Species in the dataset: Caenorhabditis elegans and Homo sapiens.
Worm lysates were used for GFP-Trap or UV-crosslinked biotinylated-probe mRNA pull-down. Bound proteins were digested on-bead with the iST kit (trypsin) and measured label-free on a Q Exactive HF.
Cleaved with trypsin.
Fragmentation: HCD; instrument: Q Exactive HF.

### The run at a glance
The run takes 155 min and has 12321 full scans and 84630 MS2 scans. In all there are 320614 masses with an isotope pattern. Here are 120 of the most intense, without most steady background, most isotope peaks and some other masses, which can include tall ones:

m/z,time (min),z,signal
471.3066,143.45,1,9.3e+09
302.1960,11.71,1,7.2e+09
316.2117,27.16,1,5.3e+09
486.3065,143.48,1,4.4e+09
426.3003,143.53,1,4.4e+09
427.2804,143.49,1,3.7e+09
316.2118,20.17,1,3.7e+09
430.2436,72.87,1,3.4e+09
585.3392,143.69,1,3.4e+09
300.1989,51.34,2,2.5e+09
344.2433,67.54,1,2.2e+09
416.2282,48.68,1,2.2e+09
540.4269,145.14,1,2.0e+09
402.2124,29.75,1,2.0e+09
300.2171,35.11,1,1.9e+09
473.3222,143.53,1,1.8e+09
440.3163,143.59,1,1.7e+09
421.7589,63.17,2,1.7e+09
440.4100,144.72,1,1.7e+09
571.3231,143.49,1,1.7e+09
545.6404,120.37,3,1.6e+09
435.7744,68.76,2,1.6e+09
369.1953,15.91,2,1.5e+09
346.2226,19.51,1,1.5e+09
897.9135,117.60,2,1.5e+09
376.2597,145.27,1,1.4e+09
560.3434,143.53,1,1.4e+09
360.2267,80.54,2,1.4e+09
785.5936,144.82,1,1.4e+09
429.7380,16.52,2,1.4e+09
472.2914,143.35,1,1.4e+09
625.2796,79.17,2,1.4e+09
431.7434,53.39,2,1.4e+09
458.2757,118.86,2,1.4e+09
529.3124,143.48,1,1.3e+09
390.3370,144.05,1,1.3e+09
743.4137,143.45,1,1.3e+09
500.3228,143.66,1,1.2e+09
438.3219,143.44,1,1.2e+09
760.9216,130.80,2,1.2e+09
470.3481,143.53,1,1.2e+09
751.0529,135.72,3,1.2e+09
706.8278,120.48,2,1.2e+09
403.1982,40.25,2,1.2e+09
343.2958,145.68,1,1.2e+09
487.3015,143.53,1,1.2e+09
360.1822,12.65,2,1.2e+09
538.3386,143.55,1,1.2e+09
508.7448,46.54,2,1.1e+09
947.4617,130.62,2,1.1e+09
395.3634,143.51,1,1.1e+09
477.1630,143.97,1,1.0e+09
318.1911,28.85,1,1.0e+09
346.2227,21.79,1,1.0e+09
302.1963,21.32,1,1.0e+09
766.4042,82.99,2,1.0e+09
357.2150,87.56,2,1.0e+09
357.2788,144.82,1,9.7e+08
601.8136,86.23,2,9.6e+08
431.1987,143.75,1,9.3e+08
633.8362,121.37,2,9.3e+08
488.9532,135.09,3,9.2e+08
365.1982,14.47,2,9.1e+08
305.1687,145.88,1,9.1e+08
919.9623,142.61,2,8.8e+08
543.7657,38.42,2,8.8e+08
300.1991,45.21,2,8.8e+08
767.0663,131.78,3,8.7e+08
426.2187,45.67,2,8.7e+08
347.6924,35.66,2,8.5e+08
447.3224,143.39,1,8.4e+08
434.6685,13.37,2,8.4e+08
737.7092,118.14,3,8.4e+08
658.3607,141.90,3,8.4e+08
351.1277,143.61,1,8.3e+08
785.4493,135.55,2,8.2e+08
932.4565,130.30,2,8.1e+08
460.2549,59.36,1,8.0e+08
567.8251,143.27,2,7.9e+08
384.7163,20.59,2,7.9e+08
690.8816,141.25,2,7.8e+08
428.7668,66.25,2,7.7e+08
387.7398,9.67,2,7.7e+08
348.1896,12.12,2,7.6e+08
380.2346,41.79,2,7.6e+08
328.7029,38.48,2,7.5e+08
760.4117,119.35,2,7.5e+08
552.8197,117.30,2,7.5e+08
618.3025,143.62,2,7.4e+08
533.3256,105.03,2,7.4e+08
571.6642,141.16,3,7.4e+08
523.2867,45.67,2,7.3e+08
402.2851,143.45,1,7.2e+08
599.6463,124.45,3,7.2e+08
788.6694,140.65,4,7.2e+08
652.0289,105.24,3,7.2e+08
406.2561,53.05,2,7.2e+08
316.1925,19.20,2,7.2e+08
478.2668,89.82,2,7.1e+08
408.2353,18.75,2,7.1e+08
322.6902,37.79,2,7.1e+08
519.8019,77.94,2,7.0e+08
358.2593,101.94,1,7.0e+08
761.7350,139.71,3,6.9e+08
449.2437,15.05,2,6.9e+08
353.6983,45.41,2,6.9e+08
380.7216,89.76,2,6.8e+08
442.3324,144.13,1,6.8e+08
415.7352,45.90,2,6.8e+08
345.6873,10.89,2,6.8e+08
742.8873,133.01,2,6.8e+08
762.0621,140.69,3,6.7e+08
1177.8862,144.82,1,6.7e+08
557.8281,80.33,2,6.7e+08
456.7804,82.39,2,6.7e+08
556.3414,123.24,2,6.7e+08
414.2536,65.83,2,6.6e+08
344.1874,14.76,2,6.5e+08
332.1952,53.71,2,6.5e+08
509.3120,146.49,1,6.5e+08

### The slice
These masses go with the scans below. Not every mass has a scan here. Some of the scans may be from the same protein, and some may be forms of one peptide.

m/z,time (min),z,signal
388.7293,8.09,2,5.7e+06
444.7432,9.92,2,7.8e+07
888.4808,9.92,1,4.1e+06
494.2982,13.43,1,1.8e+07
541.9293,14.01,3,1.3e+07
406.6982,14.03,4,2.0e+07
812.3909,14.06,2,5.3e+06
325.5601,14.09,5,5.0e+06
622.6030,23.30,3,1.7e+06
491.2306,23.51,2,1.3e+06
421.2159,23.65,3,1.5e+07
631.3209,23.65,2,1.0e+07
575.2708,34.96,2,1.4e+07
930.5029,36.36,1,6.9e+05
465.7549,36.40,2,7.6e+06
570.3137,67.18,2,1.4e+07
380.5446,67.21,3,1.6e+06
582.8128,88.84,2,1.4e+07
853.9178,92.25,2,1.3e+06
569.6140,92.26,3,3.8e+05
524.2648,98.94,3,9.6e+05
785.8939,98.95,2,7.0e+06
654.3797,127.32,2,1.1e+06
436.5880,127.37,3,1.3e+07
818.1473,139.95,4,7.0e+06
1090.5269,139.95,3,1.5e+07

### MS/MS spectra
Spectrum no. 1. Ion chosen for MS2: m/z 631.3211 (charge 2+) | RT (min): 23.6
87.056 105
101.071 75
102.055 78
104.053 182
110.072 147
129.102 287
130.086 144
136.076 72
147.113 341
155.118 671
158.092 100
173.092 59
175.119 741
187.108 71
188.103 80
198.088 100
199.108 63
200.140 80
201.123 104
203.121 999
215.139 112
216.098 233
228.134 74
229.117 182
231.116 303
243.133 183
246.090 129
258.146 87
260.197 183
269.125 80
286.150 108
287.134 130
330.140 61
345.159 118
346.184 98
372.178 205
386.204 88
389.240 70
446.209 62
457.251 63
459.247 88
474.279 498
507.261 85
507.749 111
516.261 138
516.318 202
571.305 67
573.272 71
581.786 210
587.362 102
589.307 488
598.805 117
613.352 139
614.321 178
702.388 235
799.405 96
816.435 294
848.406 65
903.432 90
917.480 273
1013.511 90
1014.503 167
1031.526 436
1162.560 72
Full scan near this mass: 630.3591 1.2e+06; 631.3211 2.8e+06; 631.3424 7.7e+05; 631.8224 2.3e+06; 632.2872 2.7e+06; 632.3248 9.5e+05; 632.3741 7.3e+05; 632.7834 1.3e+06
Fragment matches:
- y1 +K, 147.113
- y4 +GNR, 474.279
- y5 +D, 589.307
- y6 +I, 702.388
- y7 +N, 816.435
- y8 +T, 917.480
- y8^2, 459.247
- y9 +N, 1031.526
- y9^2, 516.261
- y10 +M, 1162.560
- y10^2, 581.786
- b2 +VM, 231.116
- b3 +N, 345.159
- b4 +T, 446.209
- y1-H2O, 129.102
- y1-NH3, 130.086
- y4-NH3, 457.251
- y5-H2O^2, 286.150
- y7-NH3, 799.405
- y9-H2O, 1013.511
- y9-NH3, 1014.503
- y9-H2O^2, 507.261
- y9-NH3^2, 507.749
- y10-NH3^2, 573.272
- a2, 203.121
- internal NT-CO, 188.103
- internal NT-H2O, 198.088
- internal NI-CO, 200.140
- internal ID-CO, 201.123
- internal NT, 216.098
- internal NI, 228.134
- internal ID, 229.117
- internal MN, 246.090
- internal NTN, 330.140
- imm N, 87.056
- imm M, 104.053
Candidates, best first: {"VMNTNIDGNRK": 0.99}
From: Small ribosomal subunit protein uS13 (rps-18, O18240)

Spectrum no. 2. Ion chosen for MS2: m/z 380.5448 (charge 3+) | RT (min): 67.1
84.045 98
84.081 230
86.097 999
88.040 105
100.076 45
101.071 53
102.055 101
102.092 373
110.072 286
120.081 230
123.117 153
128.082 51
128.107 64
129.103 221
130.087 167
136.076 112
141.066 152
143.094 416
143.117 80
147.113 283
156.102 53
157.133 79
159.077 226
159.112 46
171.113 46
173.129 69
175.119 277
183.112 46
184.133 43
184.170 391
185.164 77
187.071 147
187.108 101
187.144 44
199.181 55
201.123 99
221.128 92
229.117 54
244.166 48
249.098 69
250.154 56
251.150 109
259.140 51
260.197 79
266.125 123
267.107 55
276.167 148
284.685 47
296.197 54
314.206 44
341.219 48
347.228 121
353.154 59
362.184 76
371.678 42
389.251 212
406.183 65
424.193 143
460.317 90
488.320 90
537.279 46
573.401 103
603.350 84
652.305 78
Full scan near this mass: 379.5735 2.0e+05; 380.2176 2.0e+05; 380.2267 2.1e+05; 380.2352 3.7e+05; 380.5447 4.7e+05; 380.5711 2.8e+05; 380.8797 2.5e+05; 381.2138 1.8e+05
Fragment matches:
- y1 +R, 175.119
- y2 +T, 276.167
- y3 +L, 389.251
- y4 +V, 488.320
- y5 +D, 603.350
- b2 +HQ, 266.125
- b3 +S, 353.154
- b4 +A, 424.193
- b5 +L, 537.279
- b6 +D, 652.305
- y2-NH3, 259.140
- b2-NH3, 249.098
- b4-H2O, 406.183
- internal VLT-H2O, 296.197
- internal VLT, 314.206
- imm Q-NH3, 84.045
- imm L/I, 86.097
- imm D, 88.040
- imm Q, 101.071
- imm H, 110.072
Candidates, best first: {"HQSALDVLTR": 0.99}
From: Apoptosis-linked gene 2-interacting protein X 1 (alx-1, P34552)

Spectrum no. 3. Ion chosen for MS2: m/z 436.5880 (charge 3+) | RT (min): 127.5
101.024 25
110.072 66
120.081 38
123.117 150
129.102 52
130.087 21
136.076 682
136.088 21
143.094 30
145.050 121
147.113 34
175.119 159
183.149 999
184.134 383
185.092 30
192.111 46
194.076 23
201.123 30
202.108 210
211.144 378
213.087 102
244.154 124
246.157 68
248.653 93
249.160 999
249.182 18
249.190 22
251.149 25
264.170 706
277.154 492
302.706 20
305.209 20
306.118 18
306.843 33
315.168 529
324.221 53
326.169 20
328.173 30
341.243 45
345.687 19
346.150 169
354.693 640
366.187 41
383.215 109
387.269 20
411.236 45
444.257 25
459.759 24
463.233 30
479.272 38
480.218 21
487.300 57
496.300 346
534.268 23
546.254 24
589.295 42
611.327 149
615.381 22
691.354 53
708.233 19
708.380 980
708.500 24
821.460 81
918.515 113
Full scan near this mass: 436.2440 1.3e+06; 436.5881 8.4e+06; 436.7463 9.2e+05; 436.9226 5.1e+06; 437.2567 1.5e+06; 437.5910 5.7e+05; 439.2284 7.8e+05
Fragment matches:
- y1 +R, 175.119
- y2 +A, 246.157
- y3 +H, 383.215
- y3^2, 192.111
- y4 +I, 496.300
- y4^2, 248.653
- y5 +D, 611.327
- y6 +P, 708.380
- y6^2, 354.693
- y7 +L, 821.460
- y7^2, 411.236
- y8 +P, 918.515
- y8^2, 459.759
- y8^3, 306.843
- b2 +IY, 277.154
- y3-NH3, 366.187
- y4-NH3, 479.272
- y6-NH3, 691.354
- y6-H2O^2, 345.687
- a2, 249.160
- internal IP-CO, 183.149
- internal PD-CO, 185.092
- internal IP, 211.144
- internal PD, 213.087
- internal IH, 251.149
- internal LPD, 326.169
- internal PDIH, 463.233
- internal PDIHA, 534.268
- imm H, 110.072
- imm Y, 136.076
Candidates, best first: {"IYIPLPDIHAR": 0.99}
From: vesicle-fusing ATPase (vps-4, Q9BL83)

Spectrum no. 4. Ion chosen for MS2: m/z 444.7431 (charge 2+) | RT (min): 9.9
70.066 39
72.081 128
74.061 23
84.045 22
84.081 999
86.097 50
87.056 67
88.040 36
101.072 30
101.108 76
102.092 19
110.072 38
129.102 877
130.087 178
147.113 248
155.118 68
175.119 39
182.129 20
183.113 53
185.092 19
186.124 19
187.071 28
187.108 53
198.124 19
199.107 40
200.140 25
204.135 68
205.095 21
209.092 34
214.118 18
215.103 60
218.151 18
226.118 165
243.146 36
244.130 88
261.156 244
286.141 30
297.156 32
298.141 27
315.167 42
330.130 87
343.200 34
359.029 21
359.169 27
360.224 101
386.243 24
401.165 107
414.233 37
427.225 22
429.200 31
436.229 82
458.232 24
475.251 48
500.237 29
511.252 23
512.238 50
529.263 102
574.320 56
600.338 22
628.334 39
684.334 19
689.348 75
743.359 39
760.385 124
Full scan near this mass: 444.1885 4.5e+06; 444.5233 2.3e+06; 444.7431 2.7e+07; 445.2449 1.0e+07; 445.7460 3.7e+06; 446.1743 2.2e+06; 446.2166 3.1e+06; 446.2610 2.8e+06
Fragment matches:
- y1 +K, 147.113
- y2 +N, 261.156
- y3 +V, 360.224
- y4 +D, 475.251
- y5 +V, 574.320
- y6 +D, 689.348
- y7 +A, 760.385
- b2 +KA, 200.140
- b3 +D, 315.167
- b4 +V, 414.233
- b5 +D, 529.263
- b6 +V, 628.334
- y1-H2O, 129.102
- y1-NH3, 130.087
- y2-H2O, 243.146
- y2-NH3, 244.130
- y3-NH3, 343.200
- y7-NH3, 743.359
- b2-H2O, 182.129
- b2-NH3, 183.113
- b3-H2O, 297.156
- b3-NH3, 298.141
- b4-NH3^2, 199.107
- b5-H2O, 511.252
- b5-NH3, 512.238
- a1, 101.108
- a4, 386.243
- a6, 600.338
- precursor-NH3^2, 436.229
- internal ADV, 286.141
- internal DVD, 330.130
- internal ADVD, 401.165
- internal DVDV, 429.200
- imm V, 72.081
- imm K-NH3, 84.081
- imm N, 87.056
- imm D, 88.040
Candidates, best first: {"KADVDVNK": 0.99}
From: Small ribosomal subunit protein uS13 (rps-18, O18240)

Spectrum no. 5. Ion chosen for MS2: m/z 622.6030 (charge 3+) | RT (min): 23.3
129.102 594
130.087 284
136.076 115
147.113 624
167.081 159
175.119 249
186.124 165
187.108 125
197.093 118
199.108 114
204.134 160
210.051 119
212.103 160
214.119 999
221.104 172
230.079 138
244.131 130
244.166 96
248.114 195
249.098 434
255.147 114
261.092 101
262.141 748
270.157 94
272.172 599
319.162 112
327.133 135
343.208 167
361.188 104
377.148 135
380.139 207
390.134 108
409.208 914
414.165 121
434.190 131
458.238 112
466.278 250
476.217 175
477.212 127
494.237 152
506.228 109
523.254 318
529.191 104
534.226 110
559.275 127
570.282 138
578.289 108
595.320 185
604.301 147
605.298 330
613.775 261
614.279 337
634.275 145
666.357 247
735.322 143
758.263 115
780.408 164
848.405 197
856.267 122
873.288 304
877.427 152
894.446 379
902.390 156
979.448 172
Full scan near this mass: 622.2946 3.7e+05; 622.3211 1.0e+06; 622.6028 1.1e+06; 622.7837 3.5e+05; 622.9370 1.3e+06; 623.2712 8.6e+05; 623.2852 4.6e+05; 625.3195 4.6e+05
Fragment matches:
- y1 +K, 147.113
- y3 +YR, 466.278
- y4 +E, 595.320
- y5 +A, 666.357
- y6 +N, 780.408
- y7 +N, 894.446
- b2 +PN, 212.103
- b3 +D, 327.133
- b4 +S, 414.165
- b5 +D, 529.191
- b7 +ND, 758.263
- b8 +D, 873.288
- y1-H2O, 129.102
- y1-NH3, 130.087
- y4-NH3, 578.289
- y7-NH3, 877.427
- b8-NH3, 856.267
- imm Y, 136.076
Candidates, best first: {"PNDSDNDDVNNAEYRK": 0.99}
From: NADP-dependent oxidoreductase domain-containing protein (CELE_F53F1.2, P91997)

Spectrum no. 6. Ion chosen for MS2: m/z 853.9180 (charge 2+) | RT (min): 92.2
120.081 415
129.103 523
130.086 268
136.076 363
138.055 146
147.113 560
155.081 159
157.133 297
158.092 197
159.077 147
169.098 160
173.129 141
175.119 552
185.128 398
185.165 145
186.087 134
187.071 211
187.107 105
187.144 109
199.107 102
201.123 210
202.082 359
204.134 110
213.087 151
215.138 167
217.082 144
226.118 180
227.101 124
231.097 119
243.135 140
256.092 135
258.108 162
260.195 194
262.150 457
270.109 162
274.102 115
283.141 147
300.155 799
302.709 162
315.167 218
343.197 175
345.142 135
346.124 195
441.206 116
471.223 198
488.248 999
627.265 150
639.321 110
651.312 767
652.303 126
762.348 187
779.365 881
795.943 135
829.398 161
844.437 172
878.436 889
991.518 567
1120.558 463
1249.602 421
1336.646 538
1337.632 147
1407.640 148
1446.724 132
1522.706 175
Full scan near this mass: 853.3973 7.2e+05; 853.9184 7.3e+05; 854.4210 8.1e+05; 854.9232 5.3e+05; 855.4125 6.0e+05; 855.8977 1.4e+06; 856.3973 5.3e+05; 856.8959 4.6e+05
Fragment matches:
- y1 +R, 175.119
- y2 +S, 262.150
- y4 +PE, 488.248
- y5 +Y, 651.312
- y6 +Q, 779.365
- y7 +V, 878.436
- y8 +L, 991.518
- y9 +E, 1120.558
- y10 +E, 1249.602
- y11 +S, 1336.646
- y13 +DA, 1522.706
- b2 +LA, 185.128
- b3 +D, 300.155
- b8, 829.398
- y1-NH3, 158.092
- y4-NH3, 471.223
- y6-NH3, 762.348
- a2, 157.133
- internal AS, 159.077
- internal AD, 187.071
- internal PE-CO, 199.107
- internal EL-CO, 215.138
- internal SE, 217.082
- internal PE, 227.101
- internal EL, 243.135
- internal DAS-H2O, 256.092
- internal ADA, 258.108
- internal DAS, 274.102
- internal ADAS, 345.142
- internal SEE, 346.124
- imm Y, 136.076
Candidates, best first: {"LADASEELVQYPESR": 0.99}
From: Putative syntaxin-4 (syx-4, P91409)

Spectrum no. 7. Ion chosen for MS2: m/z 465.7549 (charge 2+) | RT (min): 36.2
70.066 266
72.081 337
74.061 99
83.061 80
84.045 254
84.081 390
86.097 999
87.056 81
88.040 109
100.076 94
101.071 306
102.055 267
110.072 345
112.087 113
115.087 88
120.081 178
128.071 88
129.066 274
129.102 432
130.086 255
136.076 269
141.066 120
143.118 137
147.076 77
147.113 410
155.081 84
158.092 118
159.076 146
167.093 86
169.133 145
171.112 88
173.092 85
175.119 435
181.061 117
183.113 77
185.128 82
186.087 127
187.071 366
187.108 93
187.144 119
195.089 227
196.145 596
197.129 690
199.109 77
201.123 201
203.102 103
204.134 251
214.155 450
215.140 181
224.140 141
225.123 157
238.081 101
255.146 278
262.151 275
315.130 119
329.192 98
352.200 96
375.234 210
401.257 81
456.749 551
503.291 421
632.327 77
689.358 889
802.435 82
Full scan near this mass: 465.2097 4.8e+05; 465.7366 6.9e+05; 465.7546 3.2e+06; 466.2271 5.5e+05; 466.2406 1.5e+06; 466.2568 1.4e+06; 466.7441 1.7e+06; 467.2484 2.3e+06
Fragment matches:
- y1 +R, 175.119
- y2 +S, 262.151
- y3 +L, 375.234
- y4 +Q, 503.291
- y5 +E, 632.327
- y6 +G, 689.358
- y7 +I, 802.435
- y1-NH3, 158.092
- b2-H2O, 224.140
- b2-NH3, 225.123
- a1, 101.071
- a2, 214.155
- precursor-H2O^2, 456.749
- internal GEQ, 315.130
- imm E-H2O, 84.045
- imm L/I, 86.097
- imm E, 102.055
- imm R-NH3, 112.087
Candidates, best first: {"QIGEQLSR": 0.99}
From: Apoptosis-linked gene 2-interacting protein X 1 (alx-1, P34552)

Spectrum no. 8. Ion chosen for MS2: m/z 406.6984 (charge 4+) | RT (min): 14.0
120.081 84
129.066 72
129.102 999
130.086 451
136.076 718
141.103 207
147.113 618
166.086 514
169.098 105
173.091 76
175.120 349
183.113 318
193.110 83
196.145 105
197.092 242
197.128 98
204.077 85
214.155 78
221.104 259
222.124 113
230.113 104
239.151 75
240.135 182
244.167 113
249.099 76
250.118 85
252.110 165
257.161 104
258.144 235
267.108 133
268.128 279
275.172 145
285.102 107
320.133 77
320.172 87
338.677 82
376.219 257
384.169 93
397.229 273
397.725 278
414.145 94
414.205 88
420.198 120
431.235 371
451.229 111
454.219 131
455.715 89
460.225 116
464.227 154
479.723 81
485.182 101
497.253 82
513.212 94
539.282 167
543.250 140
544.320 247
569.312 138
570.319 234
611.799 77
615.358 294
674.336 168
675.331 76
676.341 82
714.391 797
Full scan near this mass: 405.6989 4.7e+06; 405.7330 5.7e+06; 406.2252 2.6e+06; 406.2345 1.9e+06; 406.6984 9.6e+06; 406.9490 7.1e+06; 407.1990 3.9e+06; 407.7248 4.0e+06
Fragment matches:
- y1 +K, 147.113
- y2 +Q, 275.172
- y3 +T, 376.219
- y4 +Y, 539.282
- y5 +H, 676.341
- y5^2, 338.677
- y7^2 +HN, 464.227
- y10^3 +EAL, 414.205
- b3 +VM(ox)H, 384.169
- b4 +E, 513.212
- b9^2, 543.250
- y1-H2O, 129.102
- y1-NH3, 130.086
- y2-H2O, 257.161
- y2-NH3, 258.144
- y7-NH3^2, 455.715
- y10-H2O^2, 611.799
- b2-CH4SO, 183.113
- b3-CH4SO, 320.172
- internal M(ox)HE, 414.145
- internal HEAL, 451.229
- internal M(ox)HEA, 485.182
- imm Y, 136.076
Candidates, best first: {"VM(ox)HEALHNHYTQK": 0.85, "VMH(ox)EALHNHYTQK": 0.10}
Same sequence; the site is what is uncertain.

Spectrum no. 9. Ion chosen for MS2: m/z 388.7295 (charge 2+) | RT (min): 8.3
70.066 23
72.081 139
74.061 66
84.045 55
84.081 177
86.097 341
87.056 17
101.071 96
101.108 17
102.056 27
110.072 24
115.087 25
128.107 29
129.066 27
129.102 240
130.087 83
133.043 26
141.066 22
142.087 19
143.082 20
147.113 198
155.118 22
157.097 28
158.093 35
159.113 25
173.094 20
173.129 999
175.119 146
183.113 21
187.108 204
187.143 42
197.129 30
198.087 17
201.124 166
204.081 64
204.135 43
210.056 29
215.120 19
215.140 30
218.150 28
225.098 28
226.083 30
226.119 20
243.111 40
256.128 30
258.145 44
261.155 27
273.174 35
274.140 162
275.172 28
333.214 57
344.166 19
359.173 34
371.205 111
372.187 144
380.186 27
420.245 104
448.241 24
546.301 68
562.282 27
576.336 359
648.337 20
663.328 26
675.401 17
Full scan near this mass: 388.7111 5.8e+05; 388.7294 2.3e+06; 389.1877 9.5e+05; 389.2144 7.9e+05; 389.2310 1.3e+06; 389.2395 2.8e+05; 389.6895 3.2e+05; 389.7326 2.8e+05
Fragment matches:
- y1 +K, 147.113
- y2 +K(cm), 333.214
- y3 +S, 420.245
- y5 +GV, 576.336
- y6 +V, 675.401
- b2 +TV, 201.124
- b3 +G, 258.145
- y1-H2O, 129.102
- y1-NH3, 130.087
- b2-H2O, 183.113
- a1, 74.061
- a2, 173.129
- internal VG, 157.097
- internal VS-CO, 159.113
- internal VS, 187.108
- internal SK(cm)-H2O, 256.128
- internal SK(cm), 274.140
- imm V, 72.081
- imm K-NH3, 84.081
- imm K, 101.108
Candidates, best first: {"TVGVSK(cm)K": 0.75}
From: Small ribosomal subunit protein uS13 (rps-18, O18240), if the peptide is right

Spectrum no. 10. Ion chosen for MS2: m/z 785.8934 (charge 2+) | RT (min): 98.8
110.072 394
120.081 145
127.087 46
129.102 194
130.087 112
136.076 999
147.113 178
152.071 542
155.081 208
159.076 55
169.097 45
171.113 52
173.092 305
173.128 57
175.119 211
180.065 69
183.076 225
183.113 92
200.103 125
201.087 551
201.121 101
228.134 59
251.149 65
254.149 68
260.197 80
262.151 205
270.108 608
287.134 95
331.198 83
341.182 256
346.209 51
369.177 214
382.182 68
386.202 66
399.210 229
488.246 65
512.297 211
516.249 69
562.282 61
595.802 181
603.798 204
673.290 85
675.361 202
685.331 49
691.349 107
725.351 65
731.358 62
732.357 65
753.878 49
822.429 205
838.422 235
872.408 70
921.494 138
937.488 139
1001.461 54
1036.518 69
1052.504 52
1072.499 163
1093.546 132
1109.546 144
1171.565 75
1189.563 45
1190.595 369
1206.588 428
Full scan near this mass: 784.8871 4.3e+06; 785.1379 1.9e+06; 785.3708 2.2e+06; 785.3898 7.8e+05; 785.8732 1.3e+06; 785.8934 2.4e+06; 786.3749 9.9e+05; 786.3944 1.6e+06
Fragment matches:
- y1 +K, 147.113
- y3 +AQ, 346.209
- y5 +SE, 562.282
- y6 +Y, 725.351
- y7 +F, 872.408
- y8 +E, 1001.461
- y9 +A, 1072.499
- y10 +V, 1171.565
- b2 +IS, 201.121
- y1-H2O, 129.102
- y1-NH3, 130.087
- b2-H2O, 183.113
- b3-H2O, 254.149
- a2, 173.128
- internal SAQ, 287.134
- internal SAQV, 386.202
- imm F, 120.081
- imm Y, 136.076
Candidates, best first: {"ISAQVAEFYSEAQK": 0.99}
From: Apoptosis-linked gene 2-interacting protein X 1 (alx-1, P34552)

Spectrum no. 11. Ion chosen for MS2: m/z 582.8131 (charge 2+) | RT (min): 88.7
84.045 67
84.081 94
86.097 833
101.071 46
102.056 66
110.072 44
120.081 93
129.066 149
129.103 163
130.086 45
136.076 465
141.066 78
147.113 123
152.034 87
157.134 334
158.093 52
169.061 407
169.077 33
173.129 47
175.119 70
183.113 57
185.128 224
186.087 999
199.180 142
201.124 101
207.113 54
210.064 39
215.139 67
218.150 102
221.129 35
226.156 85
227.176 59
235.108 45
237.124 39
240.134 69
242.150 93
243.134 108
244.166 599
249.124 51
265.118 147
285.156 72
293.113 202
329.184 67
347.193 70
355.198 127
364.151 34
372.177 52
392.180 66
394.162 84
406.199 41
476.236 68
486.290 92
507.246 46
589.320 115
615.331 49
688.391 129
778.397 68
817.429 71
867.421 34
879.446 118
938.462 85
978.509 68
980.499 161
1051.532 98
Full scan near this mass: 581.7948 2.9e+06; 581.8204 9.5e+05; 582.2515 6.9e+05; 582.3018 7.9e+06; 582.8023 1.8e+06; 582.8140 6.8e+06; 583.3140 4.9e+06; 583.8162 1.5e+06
Fragment matches:
- y1 +K, 147.113
- y2 +A, 218.150
- y3 +E, 347.193
- y4 +E, 476.236
- y5 +L, 589.320
- y6 +V, 688.391
- y7 +E, 817.429
- y8 +Y, 980.499
- y9 +A, 1051.532
- b2 +IA, 185.128
- y1-H2O, 129.103
- y1-NH3, 130.086
- y2-NH3, 201.124
- y3-H2O, 329.184
- a2, 157.134
- internal AYE, 364.151
- internal LEE, 372.177
- internal YEV, 392.180
- imm E-H2O, 84.045
- imm K-NH3, 84.081
- imm L/I, 86.097
- imm E, 102.056
- imm Y, 136.076
Candidates, best first: {"IAYEVLEEAK": 0.99}
From: NADP-dependent oxidoreductase domain-containing protein (CELE_F53F1.2, P91997)

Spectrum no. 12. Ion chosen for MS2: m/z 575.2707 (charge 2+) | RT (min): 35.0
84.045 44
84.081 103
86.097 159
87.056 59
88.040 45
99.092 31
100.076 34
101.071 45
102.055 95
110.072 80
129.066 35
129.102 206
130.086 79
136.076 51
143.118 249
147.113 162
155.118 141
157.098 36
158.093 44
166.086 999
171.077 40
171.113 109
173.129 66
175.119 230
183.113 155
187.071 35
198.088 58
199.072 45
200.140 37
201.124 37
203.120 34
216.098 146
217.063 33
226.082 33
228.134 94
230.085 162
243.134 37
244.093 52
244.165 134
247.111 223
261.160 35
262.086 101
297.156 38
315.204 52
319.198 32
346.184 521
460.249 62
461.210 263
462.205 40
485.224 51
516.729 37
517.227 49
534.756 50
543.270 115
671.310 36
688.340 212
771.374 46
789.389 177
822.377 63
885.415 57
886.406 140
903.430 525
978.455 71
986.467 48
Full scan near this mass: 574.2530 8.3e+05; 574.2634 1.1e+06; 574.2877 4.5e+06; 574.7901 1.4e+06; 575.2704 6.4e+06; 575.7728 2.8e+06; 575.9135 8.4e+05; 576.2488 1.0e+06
Fragment matches:
- y1 +R, 175.119
- y3 +GN, 346.184
- y4 +D, 461.210
- y6 +NI, 688.340
- y7 +T, 789.389
- y8 +N, 903.430
- b2 +VM(ox), 247.111
- b4 +NT, 462.205
- y1-NH3, 158.093
- y7-H2O, 771.374
- y8-H2O, 885.415
- y8-NH3, 886.406
- y9-CH4SO, 986.467
- y9-H2O^2, 516.729
- y9-NH3^2, 517.227
- b2-CH4SO, 183.113
- b3-CH4SO, 297.156
- precursor-CH4SO^2, 543.270
- imm L/I, 86.097
- imm N, 87.056
- imm D, 88.040
Candidates, best first: {"VM(ox)NTNIDGNR": 0.99}
From: Small ribosomal subunit protein uS13 (rps-18, O18240)

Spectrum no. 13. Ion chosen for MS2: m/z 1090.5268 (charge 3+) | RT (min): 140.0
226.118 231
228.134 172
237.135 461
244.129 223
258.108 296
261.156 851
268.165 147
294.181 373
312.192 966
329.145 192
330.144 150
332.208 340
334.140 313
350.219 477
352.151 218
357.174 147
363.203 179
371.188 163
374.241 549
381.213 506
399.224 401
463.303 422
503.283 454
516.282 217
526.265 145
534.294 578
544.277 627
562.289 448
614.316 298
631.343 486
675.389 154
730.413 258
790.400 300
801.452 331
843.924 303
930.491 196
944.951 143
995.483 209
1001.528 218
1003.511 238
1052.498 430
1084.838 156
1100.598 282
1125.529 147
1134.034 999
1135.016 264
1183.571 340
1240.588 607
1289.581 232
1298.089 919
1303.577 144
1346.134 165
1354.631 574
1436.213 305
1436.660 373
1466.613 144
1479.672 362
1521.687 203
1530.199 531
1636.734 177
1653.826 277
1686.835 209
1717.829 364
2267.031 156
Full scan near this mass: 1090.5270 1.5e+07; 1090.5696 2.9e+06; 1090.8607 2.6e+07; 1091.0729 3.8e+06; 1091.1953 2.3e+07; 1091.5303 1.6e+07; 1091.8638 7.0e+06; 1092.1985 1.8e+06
Fragment matches:
- y2 +NK, 261.156
- y3 +L, 374.241
- y4 +E, 503.283
- y5 +Q, 631.343
- y6 +V, 730.413
- y7 +A, 801.452
- y8 +E, 930.491
- y9 +A, 1001.528
- y10 +V, 1100.598
- y15, 1686.835
- y15^2, 843.924
- y17^2 +SD, 944.951
- y18^2 +T, 995.483
- y19^2 +N, 1052.498
- y20 +Y, 2267.031
- y20^2, 1134.034
- y21^2 +V, 1183.571
- y22^2 +N, 1240.588
- y23^2 +D, 1298.089
- y24^2 +I, 1354.631
- y26^2 +SY, 1479.672
- y27^2 +T, 1530.199
- b3 +PLT, 312.192
- b4 +S, 399.224
- b5 +Y, 562.289
- b7 +ID, 790.400
- b9 +NV, 1003.511
- b20^2, 1135.016
- y2-NH3, 244.129
- y5-NH3, 614.316
- y20-NH3^2, 1125.529
- y23-NH3^2, 1289.581
- y24-NH3^2, 1346.134
- y27-NH3^2, 1521.687
- b3-H2O, 294.181
- b4-H2O, 381.213
- b5-H2O, 544.277
- a5, 534.294
- precursor-NH3^3, 1084.838
- internal VQ, 228.134
- internal QE, 258.108
- internal DNV, 329.145
- internal TSY-H2O, 334.140
- internal TSY, 352.151
Candidates, best first: {"PLTSYIDNVYNTSDNNRSDVAEAVQELNK": 0.99}
From: Apoptosis-linked gene 2-interacting protein X 1 (alx-1, P34552)

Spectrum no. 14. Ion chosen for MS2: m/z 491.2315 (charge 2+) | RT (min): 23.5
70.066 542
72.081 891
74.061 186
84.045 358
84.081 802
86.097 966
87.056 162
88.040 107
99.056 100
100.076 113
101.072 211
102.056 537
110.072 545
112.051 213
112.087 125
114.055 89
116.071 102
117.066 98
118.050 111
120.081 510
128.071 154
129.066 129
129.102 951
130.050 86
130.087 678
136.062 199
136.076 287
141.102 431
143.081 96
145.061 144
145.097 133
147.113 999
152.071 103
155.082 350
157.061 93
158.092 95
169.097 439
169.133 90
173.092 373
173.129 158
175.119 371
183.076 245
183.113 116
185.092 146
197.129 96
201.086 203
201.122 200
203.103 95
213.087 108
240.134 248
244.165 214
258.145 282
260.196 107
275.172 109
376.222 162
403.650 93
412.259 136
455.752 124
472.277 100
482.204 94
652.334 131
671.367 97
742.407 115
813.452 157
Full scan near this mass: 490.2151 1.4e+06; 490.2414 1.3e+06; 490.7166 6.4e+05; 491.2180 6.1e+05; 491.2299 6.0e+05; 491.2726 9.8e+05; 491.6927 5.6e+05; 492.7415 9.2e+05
Fragment matches:
- y1 +K, 147.113
- y2 +Q, 275.172
- y3 +T, 376.222
- y5 +FE, 652.334
- b2 +EA, 201.086
- y1-H2O, 129.102
- y1-NH3, 130.087
- y2-NH3, 258.145
- b2-H2O, 183.076
- a1, 102.056
- a2, 173.092
- imm T, 74.061
- imm E-H2O, 84.045
- imm K-NH3, 84.081
- imm Q, 101.072
- imm F, 120.081
Candidates, best first: {"EAEFETQK": 0.85}
From: WAPL domain-containing protein (cyk-1, Q7JP75)

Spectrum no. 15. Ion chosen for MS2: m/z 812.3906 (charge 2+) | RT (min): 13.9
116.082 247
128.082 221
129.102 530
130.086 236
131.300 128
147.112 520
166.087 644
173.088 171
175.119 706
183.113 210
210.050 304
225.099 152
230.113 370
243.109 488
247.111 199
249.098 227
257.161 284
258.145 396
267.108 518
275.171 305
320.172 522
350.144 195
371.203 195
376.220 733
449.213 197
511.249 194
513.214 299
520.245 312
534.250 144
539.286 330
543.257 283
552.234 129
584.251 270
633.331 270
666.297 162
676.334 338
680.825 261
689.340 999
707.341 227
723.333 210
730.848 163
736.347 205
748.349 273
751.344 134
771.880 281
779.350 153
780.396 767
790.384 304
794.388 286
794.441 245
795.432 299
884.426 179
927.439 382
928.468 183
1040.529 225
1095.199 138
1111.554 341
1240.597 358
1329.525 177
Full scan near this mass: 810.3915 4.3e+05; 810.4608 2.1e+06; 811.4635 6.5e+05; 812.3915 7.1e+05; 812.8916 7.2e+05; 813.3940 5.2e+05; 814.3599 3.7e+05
Same neutral mass as scan 8, in a different charge state and at about the same time. Recurring here: scan 8's b4, b9^2, y1, y2, y3, y4 and y5.
Fragment matches:
- y1 +K, 147.112
- y2 +Q, 275.171
- y3 +T, 376.220
- y4 +Y, 539.286
- y5 +H, 676.334
- y6 +N, 790.384
- y7 +H, 927.439
- y8 +L, 1040.529
- y9 +A, 1111.554
- y10 +E, 1240.597
- y11^2 +H, 689.340
- b2 +VM(ox), 247.111
- b4 +HE, 513.214
- b5 +A, 584.251
- b9^2, 543.257
- y1-H2O, 129.102
- y1-NH3, 130.086
- y2-H2O, 257.161
- y2-NH3, 258.145
- y11-NH3^2, 680.825
- b2-CH4SO, 183.113
- b3-CH4SO, 320.172
- b4-CH4SO, 449.213
- b6-CH4SO, 633.331
- b9-H2O^2, 534.250
- b11-H2O^2, 666.297
- internal HNHY, 552.234
Candidates, best first: {"VM(ox)HEALHNHYTQK": 0.99}

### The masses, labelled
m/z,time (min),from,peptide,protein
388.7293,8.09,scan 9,TVGVSK(cm)K (uncertain),"rps-18, if the peptide is right"
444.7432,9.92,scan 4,KADVDVNK,rps-18
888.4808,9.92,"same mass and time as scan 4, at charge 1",KADVDVNK,rps-18
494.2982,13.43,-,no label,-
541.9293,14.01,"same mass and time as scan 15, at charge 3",VM(ox)HEALHNHYTQK,-
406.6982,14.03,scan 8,VM(ox)HEALHNHYTQK (site uncertain),-
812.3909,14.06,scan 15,VM(ox)HEALHNHYTQK,-
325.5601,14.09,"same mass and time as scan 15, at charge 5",VM(ox)HEALHNHYTQK,-
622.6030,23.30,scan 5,PNDSDNDDVNNAEYRK,NADP-dependent oxidoreductase domain-containing protein (P91997)
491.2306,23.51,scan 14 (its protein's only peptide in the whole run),EAEFETQK,cyk-1 (rests on one peptide)
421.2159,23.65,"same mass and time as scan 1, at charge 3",VMNTNIDGNRK,rps-18
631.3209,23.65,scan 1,VMNTNIDGNRK,rps-18
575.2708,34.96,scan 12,VM(ox)NTNIDGNR,rps-18
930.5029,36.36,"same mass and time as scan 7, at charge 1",QIGEQLSR,alx-1
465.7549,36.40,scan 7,QIGEQLSR,alx-1
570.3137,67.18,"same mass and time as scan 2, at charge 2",HQSALDVLTR,alx-1
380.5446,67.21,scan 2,HQSALDVLTR,alx-1
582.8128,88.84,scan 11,IAYEVLEEAK,NADP-dependent oxidoreductase domain-containing protein (P91997)
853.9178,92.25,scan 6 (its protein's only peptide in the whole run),LADASEELVQYPESR,syx-4 (rests on one peptide)
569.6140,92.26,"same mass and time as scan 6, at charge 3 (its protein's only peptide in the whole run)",LADASEELVQYPESR,syx-4 (rests on one peptide)
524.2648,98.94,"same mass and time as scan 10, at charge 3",ISAQVAEFYSEAQK,alx-1
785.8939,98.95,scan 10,ISAQVAEFYSEAQK,alx-1
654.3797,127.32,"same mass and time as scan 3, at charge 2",IYIPLPDIHAR,vps-4
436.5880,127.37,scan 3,IYIPLPDIHAR,vps-4
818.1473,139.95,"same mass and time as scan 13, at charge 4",PLTSYIDNVYNTSDNNRSDVAEAVQELNK,alx-1
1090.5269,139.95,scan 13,PLTSYIDNVYNTSDNNRSDVAEAVQELNK,alx-1

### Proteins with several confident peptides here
- Scans 1, 4 and 12: 3 peptides of Small ribosomal subunit protein uS13 (rps-18, O18240). These scans cover residues 15-25 and 47-54 of its 154 residues. Scan 9 may belong here too.
- Scans 2, 7, 10 and 13: 4 peptides of Apoptosis-linked gene 2-interacting protein X 1 (alx-1, P34552). These scans cover residues 22-50, 63-72, 218-231 and 274-281 of its 882 residues.
- Scans 5 and 11: 2 peptides of NADP-dependent oxidoreductase domain-containing protein (CELE_F53F1.2, P91997). These scans cover residues 124-149 of its 297 residues.